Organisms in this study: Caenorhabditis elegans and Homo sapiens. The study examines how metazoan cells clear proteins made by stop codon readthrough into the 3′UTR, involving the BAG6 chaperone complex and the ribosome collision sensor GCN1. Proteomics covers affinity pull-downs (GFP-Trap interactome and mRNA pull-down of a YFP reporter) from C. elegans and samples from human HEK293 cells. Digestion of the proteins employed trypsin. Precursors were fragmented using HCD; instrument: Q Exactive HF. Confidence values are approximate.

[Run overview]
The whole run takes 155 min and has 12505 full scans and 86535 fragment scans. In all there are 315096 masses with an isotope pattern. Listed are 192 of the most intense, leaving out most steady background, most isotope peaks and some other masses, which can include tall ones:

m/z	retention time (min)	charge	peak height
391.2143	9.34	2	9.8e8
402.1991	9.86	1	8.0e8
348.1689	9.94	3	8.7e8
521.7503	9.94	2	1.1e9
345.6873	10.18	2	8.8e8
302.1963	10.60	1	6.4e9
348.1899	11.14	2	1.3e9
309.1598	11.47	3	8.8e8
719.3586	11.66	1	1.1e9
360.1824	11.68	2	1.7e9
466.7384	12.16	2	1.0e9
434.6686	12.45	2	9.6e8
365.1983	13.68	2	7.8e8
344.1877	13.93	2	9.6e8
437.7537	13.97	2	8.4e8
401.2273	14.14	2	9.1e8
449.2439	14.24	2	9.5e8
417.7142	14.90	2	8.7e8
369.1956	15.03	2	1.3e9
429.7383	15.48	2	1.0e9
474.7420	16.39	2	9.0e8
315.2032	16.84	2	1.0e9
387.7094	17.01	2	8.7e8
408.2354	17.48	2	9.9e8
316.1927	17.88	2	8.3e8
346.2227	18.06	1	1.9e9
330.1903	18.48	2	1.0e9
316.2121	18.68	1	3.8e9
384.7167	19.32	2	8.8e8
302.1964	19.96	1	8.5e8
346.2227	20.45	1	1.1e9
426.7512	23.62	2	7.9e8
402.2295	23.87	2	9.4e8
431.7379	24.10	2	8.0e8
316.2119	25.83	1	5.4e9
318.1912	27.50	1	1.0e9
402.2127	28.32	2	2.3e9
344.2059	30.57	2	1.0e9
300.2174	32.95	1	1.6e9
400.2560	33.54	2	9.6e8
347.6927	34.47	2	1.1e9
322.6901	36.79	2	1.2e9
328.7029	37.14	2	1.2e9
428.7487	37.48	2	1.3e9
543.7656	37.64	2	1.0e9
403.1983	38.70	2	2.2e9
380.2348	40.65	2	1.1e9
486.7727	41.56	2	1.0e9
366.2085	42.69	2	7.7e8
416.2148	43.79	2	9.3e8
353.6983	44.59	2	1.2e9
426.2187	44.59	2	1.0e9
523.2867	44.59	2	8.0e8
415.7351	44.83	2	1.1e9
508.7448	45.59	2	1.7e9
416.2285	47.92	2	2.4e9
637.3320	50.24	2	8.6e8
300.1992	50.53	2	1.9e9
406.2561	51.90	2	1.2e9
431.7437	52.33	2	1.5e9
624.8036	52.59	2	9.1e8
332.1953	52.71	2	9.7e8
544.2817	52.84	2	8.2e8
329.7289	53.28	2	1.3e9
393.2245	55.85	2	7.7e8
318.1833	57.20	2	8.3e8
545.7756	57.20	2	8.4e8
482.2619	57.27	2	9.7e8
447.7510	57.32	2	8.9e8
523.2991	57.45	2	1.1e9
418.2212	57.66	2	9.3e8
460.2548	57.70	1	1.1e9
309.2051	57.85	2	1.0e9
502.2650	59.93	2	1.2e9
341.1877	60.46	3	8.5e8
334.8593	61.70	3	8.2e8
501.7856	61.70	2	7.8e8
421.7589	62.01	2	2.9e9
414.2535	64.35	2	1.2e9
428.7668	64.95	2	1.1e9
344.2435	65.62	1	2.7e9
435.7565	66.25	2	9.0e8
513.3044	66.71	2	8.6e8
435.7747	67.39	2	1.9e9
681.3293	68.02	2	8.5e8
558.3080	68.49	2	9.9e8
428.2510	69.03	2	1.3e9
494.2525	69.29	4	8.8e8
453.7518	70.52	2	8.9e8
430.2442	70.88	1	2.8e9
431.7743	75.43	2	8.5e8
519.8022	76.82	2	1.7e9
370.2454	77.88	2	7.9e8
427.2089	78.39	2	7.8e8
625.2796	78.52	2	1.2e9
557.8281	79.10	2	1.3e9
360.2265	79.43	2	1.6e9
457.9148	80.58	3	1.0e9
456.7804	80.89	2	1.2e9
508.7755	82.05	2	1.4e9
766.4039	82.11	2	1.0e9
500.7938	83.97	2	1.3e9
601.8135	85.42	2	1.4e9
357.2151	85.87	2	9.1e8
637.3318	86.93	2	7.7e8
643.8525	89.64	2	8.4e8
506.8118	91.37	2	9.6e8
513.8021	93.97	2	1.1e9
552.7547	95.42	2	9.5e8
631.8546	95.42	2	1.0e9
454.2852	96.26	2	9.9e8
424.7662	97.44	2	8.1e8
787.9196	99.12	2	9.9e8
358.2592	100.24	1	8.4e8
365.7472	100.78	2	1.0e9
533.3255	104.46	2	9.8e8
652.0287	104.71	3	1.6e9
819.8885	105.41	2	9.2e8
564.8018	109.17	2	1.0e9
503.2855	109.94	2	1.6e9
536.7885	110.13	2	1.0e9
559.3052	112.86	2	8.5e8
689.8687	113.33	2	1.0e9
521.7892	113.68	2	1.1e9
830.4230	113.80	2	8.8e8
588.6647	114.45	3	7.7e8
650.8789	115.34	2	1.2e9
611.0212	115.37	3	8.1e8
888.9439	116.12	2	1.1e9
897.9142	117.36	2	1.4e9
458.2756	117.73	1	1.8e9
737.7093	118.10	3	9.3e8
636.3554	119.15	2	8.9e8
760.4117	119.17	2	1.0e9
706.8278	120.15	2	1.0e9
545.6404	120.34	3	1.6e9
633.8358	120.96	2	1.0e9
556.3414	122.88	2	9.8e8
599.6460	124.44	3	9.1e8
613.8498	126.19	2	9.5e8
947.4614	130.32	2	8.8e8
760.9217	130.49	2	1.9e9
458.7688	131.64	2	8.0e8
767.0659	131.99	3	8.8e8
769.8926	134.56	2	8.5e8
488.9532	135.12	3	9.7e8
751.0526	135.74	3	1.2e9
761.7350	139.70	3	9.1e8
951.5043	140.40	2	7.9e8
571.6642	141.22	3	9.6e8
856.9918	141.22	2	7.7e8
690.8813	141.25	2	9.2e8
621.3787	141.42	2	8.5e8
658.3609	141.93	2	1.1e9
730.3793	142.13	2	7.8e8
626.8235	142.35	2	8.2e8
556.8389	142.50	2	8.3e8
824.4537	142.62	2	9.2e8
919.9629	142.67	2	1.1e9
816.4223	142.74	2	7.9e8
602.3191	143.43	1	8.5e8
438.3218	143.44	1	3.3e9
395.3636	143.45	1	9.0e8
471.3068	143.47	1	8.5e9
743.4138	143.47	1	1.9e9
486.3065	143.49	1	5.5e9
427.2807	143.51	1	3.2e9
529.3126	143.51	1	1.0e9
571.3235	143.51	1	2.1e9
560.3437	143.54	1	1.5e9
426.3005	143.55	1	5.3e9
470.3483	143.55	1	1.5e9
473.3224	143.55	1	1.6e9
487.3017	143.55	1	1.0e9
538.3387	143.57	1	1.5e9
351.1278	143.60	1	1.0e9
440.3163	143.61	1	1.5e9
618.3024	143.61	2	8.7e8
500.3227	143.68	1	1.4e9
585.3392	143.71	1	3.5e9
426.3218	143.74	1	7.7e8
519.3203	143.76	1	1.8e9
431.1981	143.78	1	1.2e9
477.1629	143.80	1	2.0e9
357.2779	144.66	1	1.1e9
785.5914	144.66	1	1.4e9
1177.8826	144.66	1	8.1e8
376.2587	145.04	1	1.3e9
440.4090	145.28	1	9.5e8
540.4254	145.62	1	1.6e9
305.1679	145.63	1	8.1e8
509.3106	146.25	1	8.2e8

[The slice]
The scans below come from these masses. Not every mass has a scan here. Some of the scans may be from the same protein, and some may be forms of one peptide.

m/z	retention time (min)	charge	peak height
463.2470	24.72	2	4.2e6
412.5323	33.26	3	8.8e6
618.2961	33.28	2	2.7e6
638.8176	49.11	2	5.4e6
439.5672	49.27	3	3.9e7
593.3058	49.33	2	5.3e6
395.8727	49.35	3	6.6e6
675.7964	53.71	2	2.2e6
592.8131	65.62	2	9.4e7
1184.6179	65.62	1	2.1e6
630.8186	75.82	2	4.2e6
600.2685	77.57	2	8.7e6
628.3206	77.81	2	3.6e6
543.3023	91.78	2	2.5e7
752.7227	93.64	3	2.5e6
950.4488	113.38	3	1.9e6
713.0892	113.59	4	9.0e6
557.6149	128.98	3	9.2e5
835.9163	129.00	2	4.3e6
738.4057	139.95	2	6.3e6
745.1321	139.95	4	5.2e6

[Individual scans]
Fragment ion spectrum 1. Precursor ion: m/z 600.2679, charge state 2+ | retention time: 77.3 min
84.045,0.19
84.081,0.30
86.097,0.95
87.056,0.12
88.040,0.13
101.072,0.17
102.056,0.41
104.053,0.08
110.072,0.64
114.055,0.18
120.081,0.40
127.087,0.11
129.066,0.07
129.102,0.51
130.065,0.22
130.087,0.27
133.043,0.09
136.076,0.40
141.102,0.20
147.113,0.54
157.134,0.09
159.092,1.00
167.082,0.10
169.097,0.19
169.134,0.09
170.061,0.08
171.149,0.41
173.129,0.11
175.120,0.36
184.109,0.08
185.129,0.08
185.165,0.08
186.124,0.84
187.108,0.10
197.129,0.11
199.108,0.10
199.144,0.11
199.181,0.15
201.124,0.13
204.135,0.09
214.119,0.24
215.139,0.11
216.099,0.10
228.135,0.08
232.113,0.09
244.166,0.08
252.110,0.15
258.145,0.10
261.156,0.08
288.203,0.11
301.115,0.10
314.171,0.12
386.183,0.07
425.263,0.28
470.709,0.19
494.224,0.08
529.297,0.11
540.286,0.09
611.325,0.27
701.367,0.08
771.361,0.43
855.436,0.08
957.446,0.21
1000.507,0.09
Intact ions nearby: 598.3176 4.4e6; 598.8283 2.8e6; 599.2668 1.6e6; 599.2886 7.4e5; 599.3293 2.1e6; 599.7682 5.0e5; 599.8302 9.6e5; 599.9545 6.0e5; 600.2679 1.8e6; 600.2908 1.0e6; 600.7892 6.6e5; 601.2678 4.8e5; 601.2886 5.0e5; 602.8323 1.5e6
Top hit: (+42.01)-AEWC(+57.02)ADHLR
P(correct): 99%
Assignments: 84.05 [Imm-E-H2O], 86.10 [Imm-L/I], 88.04 [Imm-D], 102.06 [Imm-E], 110.07 [Imm-H], 114.06 [b1], 133.04 [Imm-C(cam)], 159.09 [Imm-W], 175.12 [y1], 288.20 [y2], 386.18 [y6^2], 425.26 [y3], 470.71 [y7-NH3^2], 540.29 [y4], 611.33 [y5], 771.36 [y6], 957.45 [y7]

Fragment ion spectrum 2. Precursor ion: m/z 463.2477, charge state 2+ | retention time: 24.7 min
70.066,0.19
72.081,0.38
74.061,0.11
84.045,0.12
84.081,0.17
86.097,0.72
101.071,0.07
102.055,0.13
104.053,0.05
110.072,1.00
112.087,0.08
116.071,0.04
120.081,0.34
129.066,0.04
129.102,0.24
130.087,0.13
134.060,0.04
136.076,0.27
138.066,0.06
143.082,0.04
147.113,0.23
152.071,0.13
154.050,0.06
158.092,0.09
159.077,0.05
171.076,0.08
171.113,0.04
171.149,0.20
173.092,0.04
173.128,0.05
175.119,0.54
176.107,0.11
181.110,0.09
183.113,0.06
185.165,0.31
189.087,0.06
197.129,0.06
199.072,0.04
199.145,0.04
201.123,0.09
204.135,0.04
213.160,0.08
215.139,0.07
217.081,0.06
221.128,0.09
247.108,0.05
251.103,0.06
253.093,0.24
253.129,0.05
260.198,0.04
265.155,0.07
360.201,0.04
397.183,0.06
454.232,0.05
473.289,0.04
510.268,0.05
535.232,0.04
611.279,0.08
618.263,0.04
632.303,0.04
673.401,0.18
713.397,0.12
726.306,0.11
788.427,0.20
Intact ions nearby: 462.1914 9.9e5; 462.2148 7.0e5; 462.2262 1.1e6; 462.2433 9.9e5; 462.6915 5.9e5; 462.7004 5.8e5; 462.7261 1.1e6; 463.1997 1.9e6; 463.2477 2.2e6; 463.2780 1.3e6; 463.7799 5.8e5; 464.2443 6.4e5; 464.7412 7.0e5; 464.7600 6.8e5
Top hit: HDSLLGQR
P(correct): 99%
Assignments: 84.05 [Imm-Q-NH3], 86.10 [Imm-L/I], 101.07 [Imm-Q], 110.07 [Imm-H], 112.09 [Imm-R-NH3], 158.09 [y1-NH3], 175.12 [y1], 253.09 [b2], 360.20 [y3], 473.29 [y4], 673.40 [y6], 788.43 [y7]

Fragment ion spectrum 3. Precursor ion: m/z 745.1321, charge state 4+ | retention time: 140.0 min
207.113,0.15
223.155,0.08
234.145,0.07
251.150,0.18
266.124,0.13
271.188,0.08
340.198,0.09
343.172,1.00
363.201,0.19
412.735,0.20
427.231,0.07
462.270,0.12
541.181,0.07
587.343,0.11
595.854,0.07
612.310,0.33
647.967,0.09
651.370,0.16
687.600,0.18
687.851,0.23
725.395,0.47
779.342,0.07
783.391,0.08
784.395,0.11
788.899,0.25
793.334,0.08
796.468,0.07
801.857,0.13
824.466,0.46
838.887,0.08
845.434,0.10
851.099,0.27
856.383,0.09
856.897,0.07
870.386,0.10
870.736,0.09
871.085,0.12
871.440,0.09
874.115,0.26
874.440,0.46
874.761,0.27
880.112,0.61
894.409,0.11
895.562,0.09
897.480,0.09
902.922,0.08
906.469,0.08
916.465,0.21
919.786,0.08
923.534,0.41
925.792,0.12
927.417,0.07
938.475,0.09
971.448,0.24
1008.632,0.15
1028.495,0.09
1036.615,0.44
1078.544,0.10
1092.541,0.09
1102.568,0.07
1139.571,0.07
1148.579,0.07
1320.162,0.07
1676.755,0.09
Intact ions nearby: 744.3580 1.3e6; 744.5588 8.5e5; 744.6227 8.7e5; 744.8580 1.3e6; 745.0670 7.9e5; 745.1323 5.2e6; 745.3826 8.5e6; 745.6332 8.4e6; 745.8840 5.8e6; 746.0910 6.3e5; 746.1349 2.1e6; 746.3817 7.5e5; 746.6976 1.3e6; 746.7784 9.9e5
Top hit: RADPTALVVLHQC(+57.02)DLGEYLRNESHLA
P(correct): 99%
Assignments: 223.16 [internal LH-CO], 251.15 [internal LH], 266.12 [internal HQ], 340.20 [y3], 343.17 [b3], 363.20 [b7^2], 412.74 [b8^2], 427.23 [y4], 462.27 [b9^2], 541.18 [internal HQC(+57.02)D], 587.34 [b11^2], 612.31 [b6], 647.97 [y16^3], 651.37 [b12^2], 725.40 [b7], 788.90 [b14^2], 796.47 [a8], 824.47 [b8], 838.89 [y14^2], 845.43 [b15^2], 851.10 [b22^3], 880.11 [b23^3], 894.41 [y15-NH3^2], 902.92 [y15^2], 923.53 [b9], 925.79 [b24^3], 938.48 [b17^2], 971.45 [y16^2], 1036.62 [b10], 1102.57 [y9], 1676.76 [y14]

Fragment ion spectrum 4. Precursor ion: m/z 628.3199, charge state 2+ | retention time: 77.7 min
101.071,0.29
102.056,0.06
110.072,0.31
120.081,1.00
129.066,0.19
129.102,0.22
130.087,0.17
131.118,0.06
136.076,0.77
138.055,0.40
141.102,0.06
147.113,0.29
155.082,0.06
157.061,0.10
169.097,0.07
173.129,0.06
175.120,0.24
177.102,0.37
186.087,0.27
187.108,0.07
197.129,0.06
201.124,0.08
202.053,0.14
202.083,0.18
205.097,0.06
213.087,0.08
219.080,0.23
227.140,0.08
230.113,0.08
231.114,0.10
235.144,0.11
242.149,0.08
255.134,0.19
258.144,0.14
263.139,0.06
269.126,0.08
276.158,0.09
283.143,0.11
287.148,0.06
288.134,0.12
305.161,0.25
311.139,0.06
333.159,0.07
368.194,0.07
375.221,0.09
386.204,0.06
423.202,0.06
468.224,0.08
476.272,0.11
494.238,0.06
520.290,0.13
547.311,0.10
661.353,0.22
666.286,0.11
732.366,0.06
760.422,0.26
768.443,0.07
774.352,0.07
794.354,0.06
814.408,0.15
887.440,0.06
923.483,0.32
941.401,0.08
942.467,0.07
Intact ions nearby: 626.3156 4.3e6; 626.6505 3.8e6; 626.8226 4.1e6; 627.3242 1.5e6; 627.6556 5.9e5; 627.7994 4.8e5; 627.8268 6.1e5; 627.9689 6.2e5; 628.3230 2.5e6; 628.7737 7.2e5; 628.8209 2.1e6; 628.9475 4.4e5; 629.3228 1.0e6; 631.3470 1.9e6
Top hit: GAGFYVNATVEK
P(correct): 99%
Assignments: 101.07 [a2], 102.06 [Imm-E], 120.08 [Imm-F], 129.07 [b2], 129.10 [y1-H2O], 130.09 [y1-NH3], 136.08 [Imm-Y], 147.11 [y1], 173.13 [internal TV-CO], 177.10 [internal GF-CO], 186.09 [b3], 201.12 [internal TV], 205.10 [internal GF], 235.14 [internal YV-CO], 258.14 [y2-H2O], 263.14 [internal YV], 276.16 [y2], 283.14 [internal FY-CO], 305.16 [a4], 311.14 [internal FY], 333.16 [b4], 375.22 [y3], 386.20 [internal VNAT], 476.27 [y4], 547.31 [y5], 661.35 [y6], 760.42 [y7], 923.48 [y8]

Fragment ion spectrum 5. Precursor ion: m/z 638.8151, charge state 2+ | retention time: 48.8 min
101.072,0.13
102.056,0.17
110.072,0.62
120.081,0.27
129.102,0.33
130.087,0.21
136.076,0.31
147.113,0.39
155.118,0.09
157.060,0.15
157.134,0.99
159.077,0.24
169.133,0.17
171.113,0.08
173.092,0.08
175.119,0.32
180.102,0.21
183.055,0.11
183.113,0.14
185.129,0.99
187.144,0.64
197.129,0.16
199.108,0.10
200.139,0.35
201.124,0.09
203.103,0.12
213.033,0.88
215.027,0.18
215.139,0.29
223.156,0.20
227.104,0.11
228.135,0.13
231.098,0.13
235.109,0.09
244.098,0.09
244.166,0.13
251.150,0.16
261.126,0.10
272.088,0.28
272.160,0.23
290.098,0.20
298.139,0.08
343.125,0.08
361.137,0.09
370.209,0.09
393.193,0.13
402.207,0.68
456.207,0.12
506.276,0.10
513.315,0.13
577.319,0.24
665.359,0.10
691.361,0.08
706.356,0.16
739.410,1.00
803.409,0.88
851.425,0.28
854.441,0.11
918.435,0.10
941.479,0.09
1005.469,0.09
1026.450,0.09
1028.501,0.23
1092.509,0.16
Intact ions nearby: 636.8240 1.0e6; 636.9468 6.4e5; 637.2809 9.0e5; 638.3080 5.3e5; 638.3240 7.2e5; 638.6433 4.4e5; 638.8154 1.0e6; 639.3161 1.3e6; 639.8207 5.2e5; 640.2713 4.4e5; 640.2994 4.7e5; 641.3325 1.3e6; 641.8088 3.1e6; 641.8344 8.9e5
Top hit: LASSDPEAIM(+15.99)AR
P(correct): 99%
Assignments: 102.06 [Imm-E], 157.13 [a2], 175.12 [y1], 185.13 [b2], 244.17 [a3], 272.09 [internal SSD-H2O], 272.16 [b3], 290.10 [internal SSD], 298.14 [internal PEA], 361.14 [internal ASSD], 370.21 [y7-CH4SO^2], 393.19 [y3], 402.21 [y7^2], 456.21 [b5-H2O], 506.28 [y4], 513.32 [y5-CH4SO], 577.32 [y5], 706.36 [y6], 739.41 [y7-CH4SO], 803.41 [y7], 854.44 [y8-CH4SO], 918.44 [y8], 1005.47 [y9], 1028.50 [y10-CH4SO], 1092.51 [y10]

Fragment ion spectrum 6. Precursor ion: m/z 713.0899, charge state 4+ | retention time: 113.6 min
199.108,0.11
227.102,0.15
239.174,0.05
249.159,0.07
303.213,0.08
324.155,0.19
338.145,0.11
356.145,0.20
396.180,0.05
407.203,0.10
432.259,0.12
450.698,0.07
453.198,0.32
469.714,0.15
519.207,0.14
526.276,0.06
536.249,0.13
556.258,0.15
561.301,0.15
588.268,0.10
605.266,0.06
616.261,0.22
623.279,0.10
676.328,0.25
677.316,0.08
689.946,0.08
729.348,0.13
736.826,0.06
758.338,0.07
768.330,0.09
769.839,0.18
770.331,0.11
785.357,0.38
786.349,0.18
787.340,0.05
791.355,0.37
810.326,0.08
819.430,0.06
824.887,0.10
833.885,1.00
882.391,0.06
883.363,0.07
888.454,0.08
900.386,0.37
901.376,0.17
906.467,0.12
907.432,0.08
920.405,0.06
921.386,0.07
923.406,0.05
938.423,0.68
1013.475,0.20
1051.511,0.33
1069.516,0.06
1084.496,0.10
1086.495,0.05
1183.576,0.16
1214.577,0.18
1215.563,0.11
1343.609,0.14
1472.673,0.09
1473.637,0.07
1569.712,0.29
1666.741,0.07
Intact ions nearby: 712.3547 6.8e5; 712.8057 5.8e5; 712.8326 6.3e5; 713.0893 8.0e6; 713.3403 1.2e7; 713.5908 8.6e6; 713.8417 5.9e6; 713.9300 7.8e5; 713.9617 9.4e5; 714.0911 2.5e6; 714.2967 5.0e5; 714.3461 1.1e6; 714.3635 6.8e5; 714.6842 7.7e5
Top hit: VALPTHAESYNPPEEYIFDDEERK
P(correct): 99%
Assignments: 199.11 [internal PT], 227.10 [internal PE], 303.21 [y2], 324.16 [internal PPE], 338.15 [internal HAE], 356.15 [internal PEE], 396.18 [y6^2], 407.20 [internal PTHA], 432.26 [y3], 453.20 [internal PPEE], 469.71 [y7^2], 519.21 [internal PEEY], 536.25 [internal PTHAE], 556.26 [y13^3], 561.30 [y4], 616.26 [internal PPEEY], 623.28 [internal PTHAES], 676.33 [y5], 729.35 [internal PPEEYI], 736.83 [y11^2], 785.36 [y12^2], 791.36 [y6], 819.43 [b8], 824.89 [y13-H2O^2], 833.89 [y13^2], 882.39 [y14-NH3^2], 888.45 [b9-H2O], 906.47 [b9], 920.41 [y7-H2O], 921.39 [y7-NH3], 938.42 [y7], 1051.51 [y8], 1069.52 [b10], 1183.58 [b11], 1214.58 [y9], 1343.61 [y10], 1472.67 [y11], 1569.71 [y12], 1666.74 [y13]

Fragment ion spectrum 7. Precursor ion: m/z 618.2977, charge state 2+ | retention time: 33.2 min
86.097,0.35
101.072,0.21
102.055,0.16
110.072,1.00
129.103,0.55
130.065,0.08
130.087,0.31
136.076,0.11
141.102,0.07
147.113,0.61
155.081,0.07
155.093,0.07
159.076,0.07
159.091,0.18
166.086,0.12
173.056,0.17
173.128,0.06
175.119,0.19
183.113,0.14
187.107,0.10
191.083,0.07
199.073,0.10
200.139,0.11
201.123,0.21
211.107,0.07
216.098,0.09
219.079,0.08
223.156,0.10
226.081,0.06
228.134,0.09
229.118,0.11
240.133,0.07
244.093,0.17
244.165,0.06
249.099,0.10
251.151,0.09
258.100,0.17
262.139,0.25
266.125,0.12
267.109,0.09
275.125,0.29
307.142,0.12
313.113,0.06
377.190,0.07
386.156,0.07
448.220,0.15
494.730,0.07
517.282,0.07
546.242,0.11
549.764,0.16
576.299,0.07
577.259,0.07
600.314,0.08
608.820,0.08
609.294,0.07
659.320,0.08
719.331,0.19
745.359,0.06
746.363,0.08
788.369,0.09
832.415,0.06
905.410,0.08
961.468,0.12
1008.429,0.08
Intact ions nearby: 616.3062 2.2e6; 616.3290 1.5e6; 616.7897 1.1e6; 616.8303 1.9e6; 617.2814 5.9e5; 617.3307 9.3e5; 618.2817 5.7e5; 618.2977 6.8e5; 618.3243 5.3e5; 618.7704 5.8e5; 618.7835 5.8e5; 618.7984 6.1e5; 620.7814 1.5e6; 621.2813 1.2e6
Top hit: HHEAAIEWDK
P(correct): 99%
Assignments: 86.10 [Imm-L/I], 102.06 [Imm-E], 110.07 [Imm-H], 129.10 [y1-H2O], 130.09 [y1-NH3], 147.11 [y1], 159.09 [Imm-W], 249.10 [internal HE-H2O], 262.14 [y2], 267.11 [internal HE], 275.13 [b2], 386.16 [b3-H2O], 448.22 [y3], 546.24 [b5], 549.76 [y9^2], 577.26 [y4], 609.29 [prec-H2O^2], 659.32 [b6], 788.37 [b7], 832.42 [y7], 961.47 [y8]

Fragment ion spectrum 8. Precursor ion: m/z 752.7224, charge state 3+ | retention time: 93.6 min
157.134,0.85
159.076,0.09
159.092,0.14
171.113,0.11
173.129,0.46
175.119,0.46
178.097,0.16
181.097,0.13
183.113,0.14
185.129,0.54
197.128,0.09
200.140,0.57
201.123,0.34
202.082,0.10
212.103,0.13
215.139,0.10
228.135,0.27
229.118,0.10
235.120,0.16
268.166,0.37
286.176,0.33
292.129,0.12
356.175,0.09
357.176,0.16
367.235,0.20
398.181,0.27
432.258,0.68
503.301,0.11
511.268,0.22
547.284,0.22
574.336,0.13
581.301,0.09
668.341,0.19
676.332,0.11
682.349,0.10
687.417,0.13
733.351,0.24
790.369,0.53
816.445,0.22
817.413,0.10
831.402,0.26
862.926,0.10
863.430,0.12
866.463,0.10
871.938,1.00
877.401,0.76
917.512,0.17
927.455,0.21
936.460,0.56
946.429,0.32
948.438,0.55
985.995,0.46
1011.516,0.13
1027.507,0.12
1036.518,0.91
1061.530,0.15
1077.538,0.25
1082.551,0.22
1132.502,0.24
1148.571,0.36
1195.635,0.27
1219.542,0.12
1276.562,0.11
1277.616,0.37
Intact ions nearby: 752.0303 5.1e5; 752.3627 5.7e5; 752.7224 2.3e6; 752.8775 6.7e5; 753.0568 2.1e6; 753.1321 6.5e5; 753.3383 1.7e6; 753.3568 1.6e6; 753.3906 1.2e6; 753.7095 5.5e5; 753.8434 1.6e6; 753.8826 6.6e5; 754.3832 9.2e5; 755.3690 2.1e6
Top hit: AITVEPERGELLASGGEDGTVR
P(correct): 99%
Assignments: 157.13 [a2], 159.08 [internal AS], 173.13 [internal TV-CO], 175.12 [y1], 183.11 [internal TV-H2O], 185.13 [b2], 197.13 [internal IT-H2O], 201.12 [internal TV], 202.08 [internal SGG], 215.14 [internal IT], 229.12 [internal VE], 268.17 [b3-H2O], 286.18 [b3], 367.24 [b4-H2O], 432.26 [y4], 547.28 [y5], 676.33 [y6], 682.35 [internal PERGEL], 733.35 [y7], 790.37 [y8], 862.93 [y17-H2O^2], 863.43 [y17-NH3^2], 871.94 [y17^2], 877.40 [y9], 927.46 [y18-H2O^2], 936.46 [y18^2], 948.44 [y10], 986.00 [y19^2], 1027.51 [y20-H2O^2], 1036.52 [y20^2], 1061.53 [y11], 1082.55 [b10], 1195.64 [b11]
Likely interfering peptide: NIEAC(+57.02)TELASQIR, 2+, precursor 752.88. Ions: 228.14 [b2], 357.18 [b3], 687.42 [y6], 917.51 [y8], 1077.54 [y9], 1148.57 [y10], 1277.62 [y11]

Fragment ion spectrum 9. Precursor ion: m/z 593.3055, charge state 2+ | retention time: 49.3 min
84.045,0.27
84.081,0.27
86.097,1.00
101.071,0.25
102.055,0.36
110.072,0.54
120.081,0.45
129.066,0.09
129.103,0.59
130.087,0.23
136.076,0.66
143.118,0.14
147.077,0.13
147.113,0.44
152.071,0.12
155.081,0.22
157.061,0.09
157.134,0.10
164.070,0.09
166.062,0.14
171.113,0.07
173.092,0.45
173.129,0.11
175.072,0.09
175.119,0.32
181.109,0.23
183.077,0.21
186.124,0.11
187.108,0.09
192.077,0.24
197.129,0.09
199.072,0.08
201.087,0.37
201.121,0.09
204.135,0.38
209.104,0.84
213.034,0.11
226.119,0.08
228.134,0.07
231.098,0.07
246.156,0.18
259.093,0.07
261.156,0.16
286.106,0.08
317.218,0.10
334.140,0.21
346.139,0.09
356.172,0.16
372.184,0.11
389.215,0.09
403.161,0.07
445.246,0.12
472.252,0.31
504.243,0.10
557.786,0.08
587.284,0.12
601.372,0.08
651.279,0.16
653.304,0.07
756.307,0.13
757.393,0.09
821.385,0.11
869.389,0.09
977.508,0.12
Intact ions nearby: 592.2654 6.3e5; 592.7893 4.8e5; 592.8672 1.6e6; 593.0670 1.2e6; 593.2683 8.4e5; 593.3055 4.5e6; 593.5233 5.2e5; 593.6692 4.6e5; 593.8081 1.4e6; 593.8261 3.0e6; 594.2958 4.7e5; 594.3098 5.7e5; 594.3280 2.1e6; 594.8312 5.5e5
Top hit: AHFNN(+0.98)GNLIGK
P(correct): 85%
Also possible: AHFN(+0.98)NGNLIGK (prob. 10%)
Assignments (top candidate): 84.08 [Imm-K-NH3], 86.10 [Imm-L/I], 110.07 [Imm-H], 120.08 [Imm-F], 129.10 [y1-H2O], 130.09 [y1-NH3], 147.11 [y1], 181.11 [a2], 186.12 [y2-H2O], 187.11 [y2-NH3], 204.14 [y2], 209.10 [b2], 317.22 [y3], 356.17 [b3], 557.79 [y10^2], 601.37 [y6], 756.31 [b7], 869.39 [b8], 977.51 [y9]

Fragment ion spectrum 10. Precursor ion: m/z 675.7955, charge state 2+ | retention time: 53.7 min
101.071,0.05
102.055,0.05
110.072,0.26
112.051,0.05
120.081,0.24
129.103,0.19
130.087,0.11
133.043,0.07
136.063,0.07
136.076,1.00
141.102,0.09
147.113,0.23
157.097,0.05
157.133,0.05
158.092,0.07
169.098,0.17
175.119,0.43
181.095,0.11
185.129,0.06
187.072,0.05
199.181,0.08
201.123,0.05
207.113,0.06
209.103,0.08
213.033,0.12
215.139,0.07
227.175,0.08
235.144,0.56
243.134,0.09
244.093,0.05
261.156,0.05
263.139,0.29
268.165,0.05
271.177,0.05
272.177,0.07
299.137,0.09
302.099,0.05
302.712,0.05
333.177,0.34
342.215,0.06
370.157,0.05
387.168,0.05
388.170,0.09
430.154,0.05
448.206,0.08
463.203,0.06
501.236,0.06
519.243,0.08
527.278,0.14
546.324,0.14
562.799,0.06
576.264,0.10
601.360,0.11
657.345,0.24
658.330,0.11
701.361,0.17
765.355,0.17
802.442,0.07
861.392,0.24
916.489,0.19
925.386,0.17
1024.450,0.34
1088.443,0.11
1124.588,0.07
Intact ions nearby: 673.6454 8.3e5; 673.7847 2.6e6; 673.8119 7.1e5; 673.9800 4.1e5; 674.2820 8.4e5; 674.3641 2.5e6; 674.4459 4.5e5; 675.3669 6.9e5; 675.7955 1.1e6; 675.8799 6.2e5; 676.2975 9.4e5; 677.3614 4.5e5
Top hit: VYYC(+57.02)SENLM(+15.99)R
P(correct): 90%
Assignments: 102.06 [Imm-E], 133.04 [Imm-C(cam)], 136.08 [Imm-Y], 158.09 [y1-NH3], 175.12 [y1], 235.14 [a2], 263.14 [b2], 701.36 [y6-CH4SO], 765.36 [y6], 861.39 [y7-CH4SO], 925.39 [y7], 1024.45 [y8-CH4SO], 1088.44 [y8]

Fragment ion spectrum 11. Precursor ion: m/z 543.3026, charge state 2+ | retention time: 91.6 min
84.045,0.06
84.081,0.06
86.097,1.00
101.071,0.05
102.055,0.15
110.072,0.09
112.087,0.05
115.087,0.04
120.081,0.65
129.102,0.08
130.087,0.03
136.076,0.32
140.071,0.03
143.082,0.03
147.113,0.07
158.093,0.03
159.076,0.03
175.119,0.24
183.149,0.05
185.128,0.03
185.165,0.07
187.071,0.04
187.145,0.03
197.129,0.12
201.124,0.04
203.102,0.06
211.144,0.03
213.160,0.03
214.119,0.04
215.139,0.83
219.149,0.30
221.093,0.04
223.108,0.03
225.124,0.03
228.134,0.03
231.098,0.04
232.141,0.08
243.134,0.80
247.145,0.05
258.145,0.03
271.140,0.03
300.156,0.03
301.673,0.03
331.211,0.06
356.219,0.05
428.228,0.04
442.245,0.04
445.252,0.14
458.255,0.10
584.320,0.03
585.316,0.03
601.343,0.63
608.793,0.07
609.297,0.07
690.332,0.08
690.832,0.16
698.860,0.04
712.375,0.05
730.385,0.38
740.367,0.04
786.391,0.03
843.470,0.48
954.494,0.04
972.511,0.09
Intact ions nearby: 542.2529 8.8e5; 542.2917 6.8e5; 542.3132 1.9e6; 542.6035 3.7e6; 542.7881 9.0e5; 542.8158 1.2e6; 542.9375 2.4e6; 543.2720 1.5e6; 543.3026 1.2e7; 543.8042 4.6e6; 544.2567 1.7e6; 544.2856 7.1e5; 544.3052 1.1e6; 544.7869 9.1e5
Top hit: LELEGVNVGR
P(correct): 99%
Assignments: 84.05 [Imm-E-H2O], 86.10 [Imm-L/I], 102.06 [Imm-E], 112.09 [Imm-R-NH3], 158.09 [y1-NH3], 159.08 [internal EG-CO], 175.12 [y1], 187.07 [internal EG], 214.12 [internal VN], 215.14 [a2], 225.12 [b2-H2O], 232.14 [y2], 243.13 [b2], 271.14 [internal GVN], 300.16 [internal LEG], 331.21 [y3], 356.22 [b3], 428.23 [y4-NH3], 445.25 [y4], 584.32 [y6-NH3], 601.34 [y6], 712.38 [y7-H2O], 730.39 [y7], 843.47 [y8], 954.49 [y9-H2O], 972.51 [y9]

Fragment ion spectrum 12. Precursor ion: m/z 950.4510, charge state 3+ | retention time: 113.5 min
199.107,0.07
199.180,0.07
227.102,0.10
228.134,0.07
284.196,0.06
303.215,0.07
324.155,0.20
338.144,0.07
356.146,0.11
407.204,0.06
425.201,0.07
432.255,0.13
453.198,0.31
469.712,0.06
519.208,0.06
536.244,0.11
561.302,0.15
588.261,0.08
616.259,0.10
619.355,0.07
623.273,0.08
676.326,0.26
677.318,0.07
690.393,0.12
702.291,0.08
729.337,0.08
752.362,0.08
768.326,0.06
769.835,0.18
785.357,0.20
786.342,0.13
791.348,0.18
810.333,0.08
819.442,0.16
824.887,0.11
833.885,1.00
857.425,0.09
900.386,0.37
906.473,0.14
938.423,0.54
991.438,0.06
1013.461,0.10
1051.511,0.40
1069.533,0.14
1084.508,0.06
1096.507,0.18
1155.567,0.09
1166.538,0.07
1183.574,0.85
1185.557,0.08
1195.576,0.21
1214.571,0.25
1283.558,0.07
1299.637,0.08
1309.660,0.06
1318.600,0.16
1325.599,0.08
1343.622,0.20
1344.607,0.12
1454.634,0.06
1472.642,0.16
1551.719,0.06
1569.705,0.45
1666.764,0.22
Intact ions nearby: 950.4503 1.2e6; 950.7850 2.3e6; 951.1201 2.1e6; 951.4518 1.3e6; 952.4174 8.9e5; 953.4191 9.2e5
The same neutral mass as scan 6, at another charge and at about the same time. Recurring here: that scan's y8, y9, y10, y11, y12, y12^2, y13 and y13^2.
Top hit: VALPTHAESYNPPEEYIFDDEERK
P(correct): 99%
Assignments: 199.11 [internal PT], 227.10 [internal PE], 284.20 [b3], 303.22 [y2], 324.16 [internal PPE], 338.14 [internal HAE], 356.15 [internal PEE], 407.20 [internal PTHA], 432.26 [y3], 453.20 [internal PPEE], 469.71 [y7^2], 519.21 [internal PEEY], 536.24 [internal PTHAE], 561.30 [y4], 616.26 [internal PPEEY], 619.36 [b6], 676.33 [y5], 690.39 [b7], 785.36 [y12^2], 791.35 [y6], 819.44 [b8], 824.89 [y13-H2O^2], 833.89 [y13^2], 906.47 [b9], 938.42 [y7], 1051.51 [y8], 1069.53 [b10], 1166.54 [b11-NH3], 1183.57 [b11], 1214.57 [y9], 1283.56 [y21^2], 1325.60 [y10-H2O], 1343.62 [y10], 1454.63 [y11-H2O], 1472.64 [y11], 1551.72 [y12-H2O], 1569.71 [y12], 1666.76 [y13]

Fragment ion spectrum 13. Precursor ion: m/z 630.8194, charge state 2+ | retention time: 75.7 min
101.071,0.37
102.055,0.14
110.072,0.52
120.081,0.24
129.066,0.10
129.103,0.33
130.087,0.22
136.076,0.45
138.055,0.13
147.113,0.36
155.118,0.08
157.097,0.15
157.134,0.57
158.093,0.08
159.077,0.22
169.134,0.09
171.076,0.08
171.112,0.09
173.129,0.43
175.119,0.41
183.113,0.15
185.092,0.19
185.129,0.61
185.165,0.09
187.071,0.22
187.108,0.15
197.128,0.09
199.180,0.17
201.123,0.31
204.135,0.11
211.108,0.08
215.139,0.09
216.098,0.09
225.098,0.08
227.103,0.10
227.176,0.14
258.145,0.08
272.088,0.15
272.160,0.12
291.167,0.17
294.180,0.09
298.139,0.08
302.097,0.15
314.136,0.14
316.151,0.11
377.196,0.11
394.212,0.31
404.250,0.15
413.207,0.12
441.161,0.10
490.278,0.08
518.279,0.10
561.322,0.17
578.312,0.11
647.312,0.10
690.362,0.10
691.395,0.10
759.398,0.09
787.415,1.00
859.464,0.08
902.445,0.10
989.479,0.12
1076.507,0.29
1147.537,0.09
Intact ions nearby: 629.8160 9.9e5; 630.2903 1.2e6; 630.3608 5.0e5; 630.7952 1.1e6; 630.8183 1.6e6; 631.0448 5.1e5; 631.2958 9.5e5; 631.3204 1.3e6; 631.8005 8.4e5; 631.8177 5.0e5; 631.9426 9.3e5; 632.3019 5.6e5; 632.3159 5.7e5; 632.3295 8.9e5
Relative to scan 5, the neutral mass is about 15.99 Da lighter. The peaks in common include scan 5's b2, b3 and y1. Shifted by that mass: that scan's y3 to 377.20, y4 to 490.28, y5 to 561.32, y6 to 690.36, y7 to 787.42.
Top hit: LASSDPEAIMAR
P(correct): 99%
Assignments: 102.06 [Imm-E], 157.13 [a2], 158.09 [y1-NH3], 175.12 [y1], 185.13 [b2], 272.16 [b3], 298.14 [internal PEA], 377.20 [y3], 394.21 [y7^2], 490.28 [y4], 561.32 [y5], 690.36 [y6], 787.42 [y7], 902.45 [y8], 989.48 [y9], 1076.51 [y10], 1147.54 [y11]

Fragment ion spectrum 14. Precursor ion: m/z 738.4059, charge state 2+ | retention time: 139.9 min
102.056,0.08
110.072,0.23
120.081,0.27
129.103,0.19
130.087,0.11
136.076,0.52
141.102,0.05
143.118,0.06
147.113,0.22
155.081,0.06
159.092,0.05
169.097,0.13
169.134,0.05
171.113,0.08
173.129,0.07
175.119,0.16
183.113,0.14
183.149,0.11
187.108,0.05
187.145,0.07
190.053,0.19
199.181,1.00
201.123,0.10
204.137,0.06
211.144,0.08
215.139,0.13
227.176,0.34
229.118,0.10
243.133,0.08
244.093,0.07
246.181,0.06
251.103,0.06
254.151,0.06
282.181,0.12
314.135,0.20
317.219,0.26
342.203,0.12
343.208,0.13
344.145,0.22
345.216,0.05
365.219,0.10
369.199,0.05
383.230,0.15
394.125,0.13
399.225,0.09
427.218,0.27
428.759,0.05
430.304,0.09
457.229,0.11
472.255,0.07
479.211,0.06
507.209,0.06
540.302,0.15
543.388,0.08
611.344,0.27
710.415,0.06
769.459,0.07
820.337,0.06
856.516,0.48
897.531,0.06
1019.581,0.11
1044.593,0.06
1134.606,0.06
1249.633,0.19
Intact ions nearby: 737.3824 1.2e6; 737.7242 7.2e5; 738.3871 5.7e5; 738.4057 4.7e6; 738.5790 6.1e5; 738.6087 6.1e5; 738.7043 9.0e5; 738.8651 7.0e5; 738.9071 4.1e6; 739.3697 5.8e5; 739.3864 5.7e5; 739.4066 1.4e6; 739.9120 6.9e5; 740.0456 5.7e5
Top hit: LLDDYPTDLIAVK
P(correct): 99%
Assignments: 129.10 [y1-H2O], 130.09 [y1-NH3], 136.08 [Imm-Y], 143.12 [internal AV-CO], 147.11 [y1], 171.11 [internal AV], 199.18 [a2], 201.12 [internal LD-CO], 227.18 [b2], 229.12 [internal LD], 246.18 [y2], 314.14 [internal PTD], 317.22 [y3], 342.20 [b3], 344.15 [internal LDD], 394.13 [internal DDY], 427.22 [internal PTDL], 428.76 [y8^2], 430.30 [y4], 457.23 [b4], 507.21 [internal LDDY], 540.30 [internal PTDLI], 543.39 [y5], 611.34 [internal PTDLIA], 856.52 [y8], 1019.58 [y9], 1134.61 [y10], 1249.63 [y11]

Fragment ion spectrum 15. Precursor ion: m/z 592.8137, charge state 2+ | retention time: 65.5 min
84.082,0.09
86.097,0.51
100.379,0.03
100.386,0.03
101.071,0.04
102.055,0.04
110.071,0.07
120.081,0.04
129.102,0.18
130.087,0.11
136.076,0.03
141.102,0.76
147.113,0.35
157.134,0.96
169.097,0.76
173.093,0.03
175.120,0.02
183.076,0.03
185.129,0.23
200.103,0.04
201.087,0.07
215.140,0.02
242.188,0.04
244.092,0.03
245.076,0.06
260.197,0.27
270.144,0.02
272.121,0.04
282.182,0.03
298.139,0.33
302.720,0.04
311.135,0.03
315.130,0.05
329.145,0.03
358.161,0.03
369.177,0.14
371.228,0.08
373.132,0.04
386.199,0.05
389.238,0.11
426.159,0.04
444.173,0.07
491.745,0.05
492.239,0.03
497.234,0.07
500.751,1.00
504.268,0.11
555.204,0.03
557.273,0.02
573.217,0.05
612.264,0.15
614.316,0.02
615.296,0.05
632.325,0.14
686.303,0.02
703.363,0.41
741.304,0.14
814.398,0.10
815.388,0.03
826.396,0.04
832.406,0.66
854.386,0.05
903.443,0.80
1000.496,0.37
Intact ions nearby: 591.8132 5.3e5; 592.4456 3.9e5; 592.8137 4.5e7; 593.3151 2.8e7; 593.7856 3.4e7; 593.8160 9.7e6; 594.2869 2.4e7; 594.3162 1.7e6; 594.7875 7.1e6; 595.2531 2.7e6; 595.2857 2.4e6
Top hit: ALPAEAQDELK
P(correct): 99%
Assignments: 84.08 [Imm-K-NH3], 86.10 [Imm-L/I], 101.07 [Imm-Q], 102.06 [Imm-E], 129.10 [y1-H2O], 130.09 [y1-NH3], 141.10 [internal PA-CO], 147.11 [y1], 157.13 [a2], 169.10 [internal PA], 173.09 [internal AE-CO], 183.08 [internal AE-H2O], 185.13 [b2], 200.10 [internal AQ], 201.09 [internal AE], 242.19 [y2-H2O], 244.09 [internal QD], 245.08 [internal DE], 260.20 [y2], 282.18 [b3], 298.14 [internal PAE], 311.14 [internal EAQ-H2O], 315.13 [internal AQD], 329.15 [internal EAQ], 358.16 [internal DEL], 369.18 [internal PAEA], 371.23 [y3-H2O], 389.24 [y3], 444.17 [internal EAQD], 491.75 [y9-H2O^2], 492.24 [y9-NH3^2], 497.23 [internal PAEAQ], 500.75 [y9^2], 504.27 [y4], 612.26 [internal PAEAQD], 614.32 [y5-H2O], 615.30 [y5-NH3], 632.33 [y5], 703.36 [y6], 814.40 [y7-H2O], 832.41 [y7], 903.44 [y8], 1000.50 [y9]

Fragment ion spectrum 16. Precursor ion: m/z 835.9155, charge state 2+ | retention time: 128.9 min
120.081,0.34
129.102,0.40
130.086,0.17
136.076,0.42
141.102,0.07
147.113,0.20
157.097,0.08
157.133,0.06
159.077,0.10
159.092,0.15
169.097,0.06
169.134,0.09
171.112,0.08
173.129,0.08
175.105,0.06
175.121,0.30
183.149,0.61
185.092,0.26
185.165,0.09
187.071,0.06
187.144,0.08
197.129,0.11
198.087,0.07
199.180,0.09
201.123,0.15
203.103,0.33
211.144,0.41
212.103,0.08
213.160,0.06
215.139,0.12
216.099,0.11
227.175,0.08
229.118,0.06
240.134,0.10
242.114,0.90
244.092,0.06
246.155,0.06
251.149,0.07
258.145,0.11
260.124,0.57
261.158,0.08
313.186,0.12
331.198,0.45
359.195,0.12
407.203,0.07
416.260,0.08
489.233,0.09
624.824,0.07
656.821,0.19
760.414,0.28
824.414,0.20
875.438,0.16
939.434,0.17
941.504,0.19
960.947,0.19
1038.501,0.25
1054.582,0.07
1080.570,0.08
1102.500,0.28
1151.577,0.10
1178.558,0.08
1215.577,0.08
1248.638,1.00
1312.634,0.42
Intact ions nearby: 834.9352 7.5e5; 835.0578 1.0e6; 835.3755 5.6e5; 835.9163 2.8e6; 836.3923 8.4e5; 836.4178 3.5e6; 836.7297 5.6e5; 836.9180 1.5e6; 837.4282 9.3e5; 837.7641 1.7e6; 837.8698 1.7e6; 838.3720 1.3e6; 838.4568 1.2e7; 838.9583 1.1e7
Top hit: TTGVPLYDGM(+15.99)LNFAR
P(correct): 99%
Assignments: 120.08 [Imm-F], 136.08 [Imm-Y], 175.11 [a2], 175.12 [y1], 185.09 [b2-H2O], 203.10 [b2], 240.13 [internal TGV-H2O], 242.11 [b3-H2O], 246.16 [y2], 258.15 [internal TGV], 260.12 [b3], 331.20 [a4], 359.20 [b4], 489.23 [internal PLYD], 624.82 [y11-CH4SO^2], 656.82 [y11^2], 760.41 [y7-CH4SO], 824.41 [y7], 875.44 [y8-CH4SO], 939.43 [y8], 1038.50 [y9-CH4SO], 1102.50 [y9], 1151.58 [y10-CH4SO], 1215.58 [y10], 1248.64 [y11-CH4SO], 1312.63 [y11]

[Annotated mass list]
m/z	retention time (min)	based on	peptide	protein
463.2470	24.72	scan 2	HDSLLGQR	Tetratricopeptide repeat protein 38 (Q9XW01)
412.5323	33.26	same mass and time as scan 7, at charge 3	HHEAAIEWDK	Tetratricopeptide repeat protein 38 (Q9XW01)
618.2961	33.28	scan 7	HHEAAIEWDK	Tetratricopeptide repeat protein 38 (Q9XW01)
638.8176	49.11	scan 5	LASSDPEAIM(+15.99)AR	a variant or close relative of Tetratricopeptide repeat protein 38 (Q9XW01)
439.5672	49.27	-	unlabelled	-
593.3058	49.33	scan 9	AHFNN(+0.98)GNLIGK (site uncertain)	a variant or close relative of Tetratricopeptide repeat protein 38 (Q9XW01)
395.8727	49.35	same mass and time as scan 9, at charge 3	AHFNN(+0.98)GNLIGK (site uncertain)	a variant or close relative of Tetratricopeptide repeat protein 38 (Q9XW01)
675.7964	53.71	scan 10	VYYC(+57.02)SENLM(+15.99)R	C43E11.9
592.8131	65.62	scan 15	ALPAEAQDELK	far-3
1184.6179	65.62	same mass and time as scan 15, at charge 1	ALPAEAQDELK	far-3
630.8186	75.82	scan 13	LASSDPEAIMAR	a variant or close relative of Tetratricopeptide repeat protein 38 (Q9XW01)
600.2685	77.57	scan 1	(+42.01)-AEWC(+57.02)ADHLR	Tetratricopeptide repeat protein 38 (Q9XW01)
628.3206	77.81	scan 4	GAGFYVNATVEK	S-formylglutathione hydrolase (G5EF86)
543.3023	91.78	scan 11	LELEGVNVGR	Tetratricopeptide repeat protein 38 (Q9XW01)
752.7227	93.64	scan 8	AITVEPERGELLASGGEDGTVR	Y48B6A.1
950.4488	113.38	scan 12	VALPTHAESYNPPEEYIFDDEERK	Y48B6A.1
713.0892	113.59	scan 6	VALPTHAESYNPPEEYIFDDEERK	Y48B6A.1
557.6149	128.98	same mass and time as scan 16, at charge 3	TTGVPLYDGM(+15.99)LNFAR	a variant or close relative of Tetratricopeptide repeat protein 38 (Q9XW01)
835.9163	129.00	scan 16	TTGVPLYDGM(+15.99)LNFAR	a variant or close relative of Tetratricopeptide repeat protein 38 (Q9XW01)
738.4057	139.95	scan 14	LLDDYPTDLIAVK	Tetratricopeptide repeat protein 38 (Q9XW01)
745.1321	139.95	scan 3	RADPTALVVLHQC(+57.02)DLGEYLRNESHLA	C43E11.9

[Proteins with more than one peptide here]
- Scans 1, 2, 5, 7, 9, 11, 13, 14 and 16: 8 peptides of Tetratricopeptide repeat protein 38 (CELE_Y54G11A.7, Q9XW01) or of its close relatives.
- Scans 3 and 10: 2 peptides of 60S ribosome subunit biogenesis protein NIP7 homolog (C43E11.9, P91154). These scans cover residues 44-53 and 155-180 of its 180 residues.
- Scans 6, 8 and 12: 2 peptides of Ribosome biogenesis protein BOP1 homolog (Y48B6A.1, Q9U2A9). These scans cover residues 236-259 and 349-370 of its 674 residues.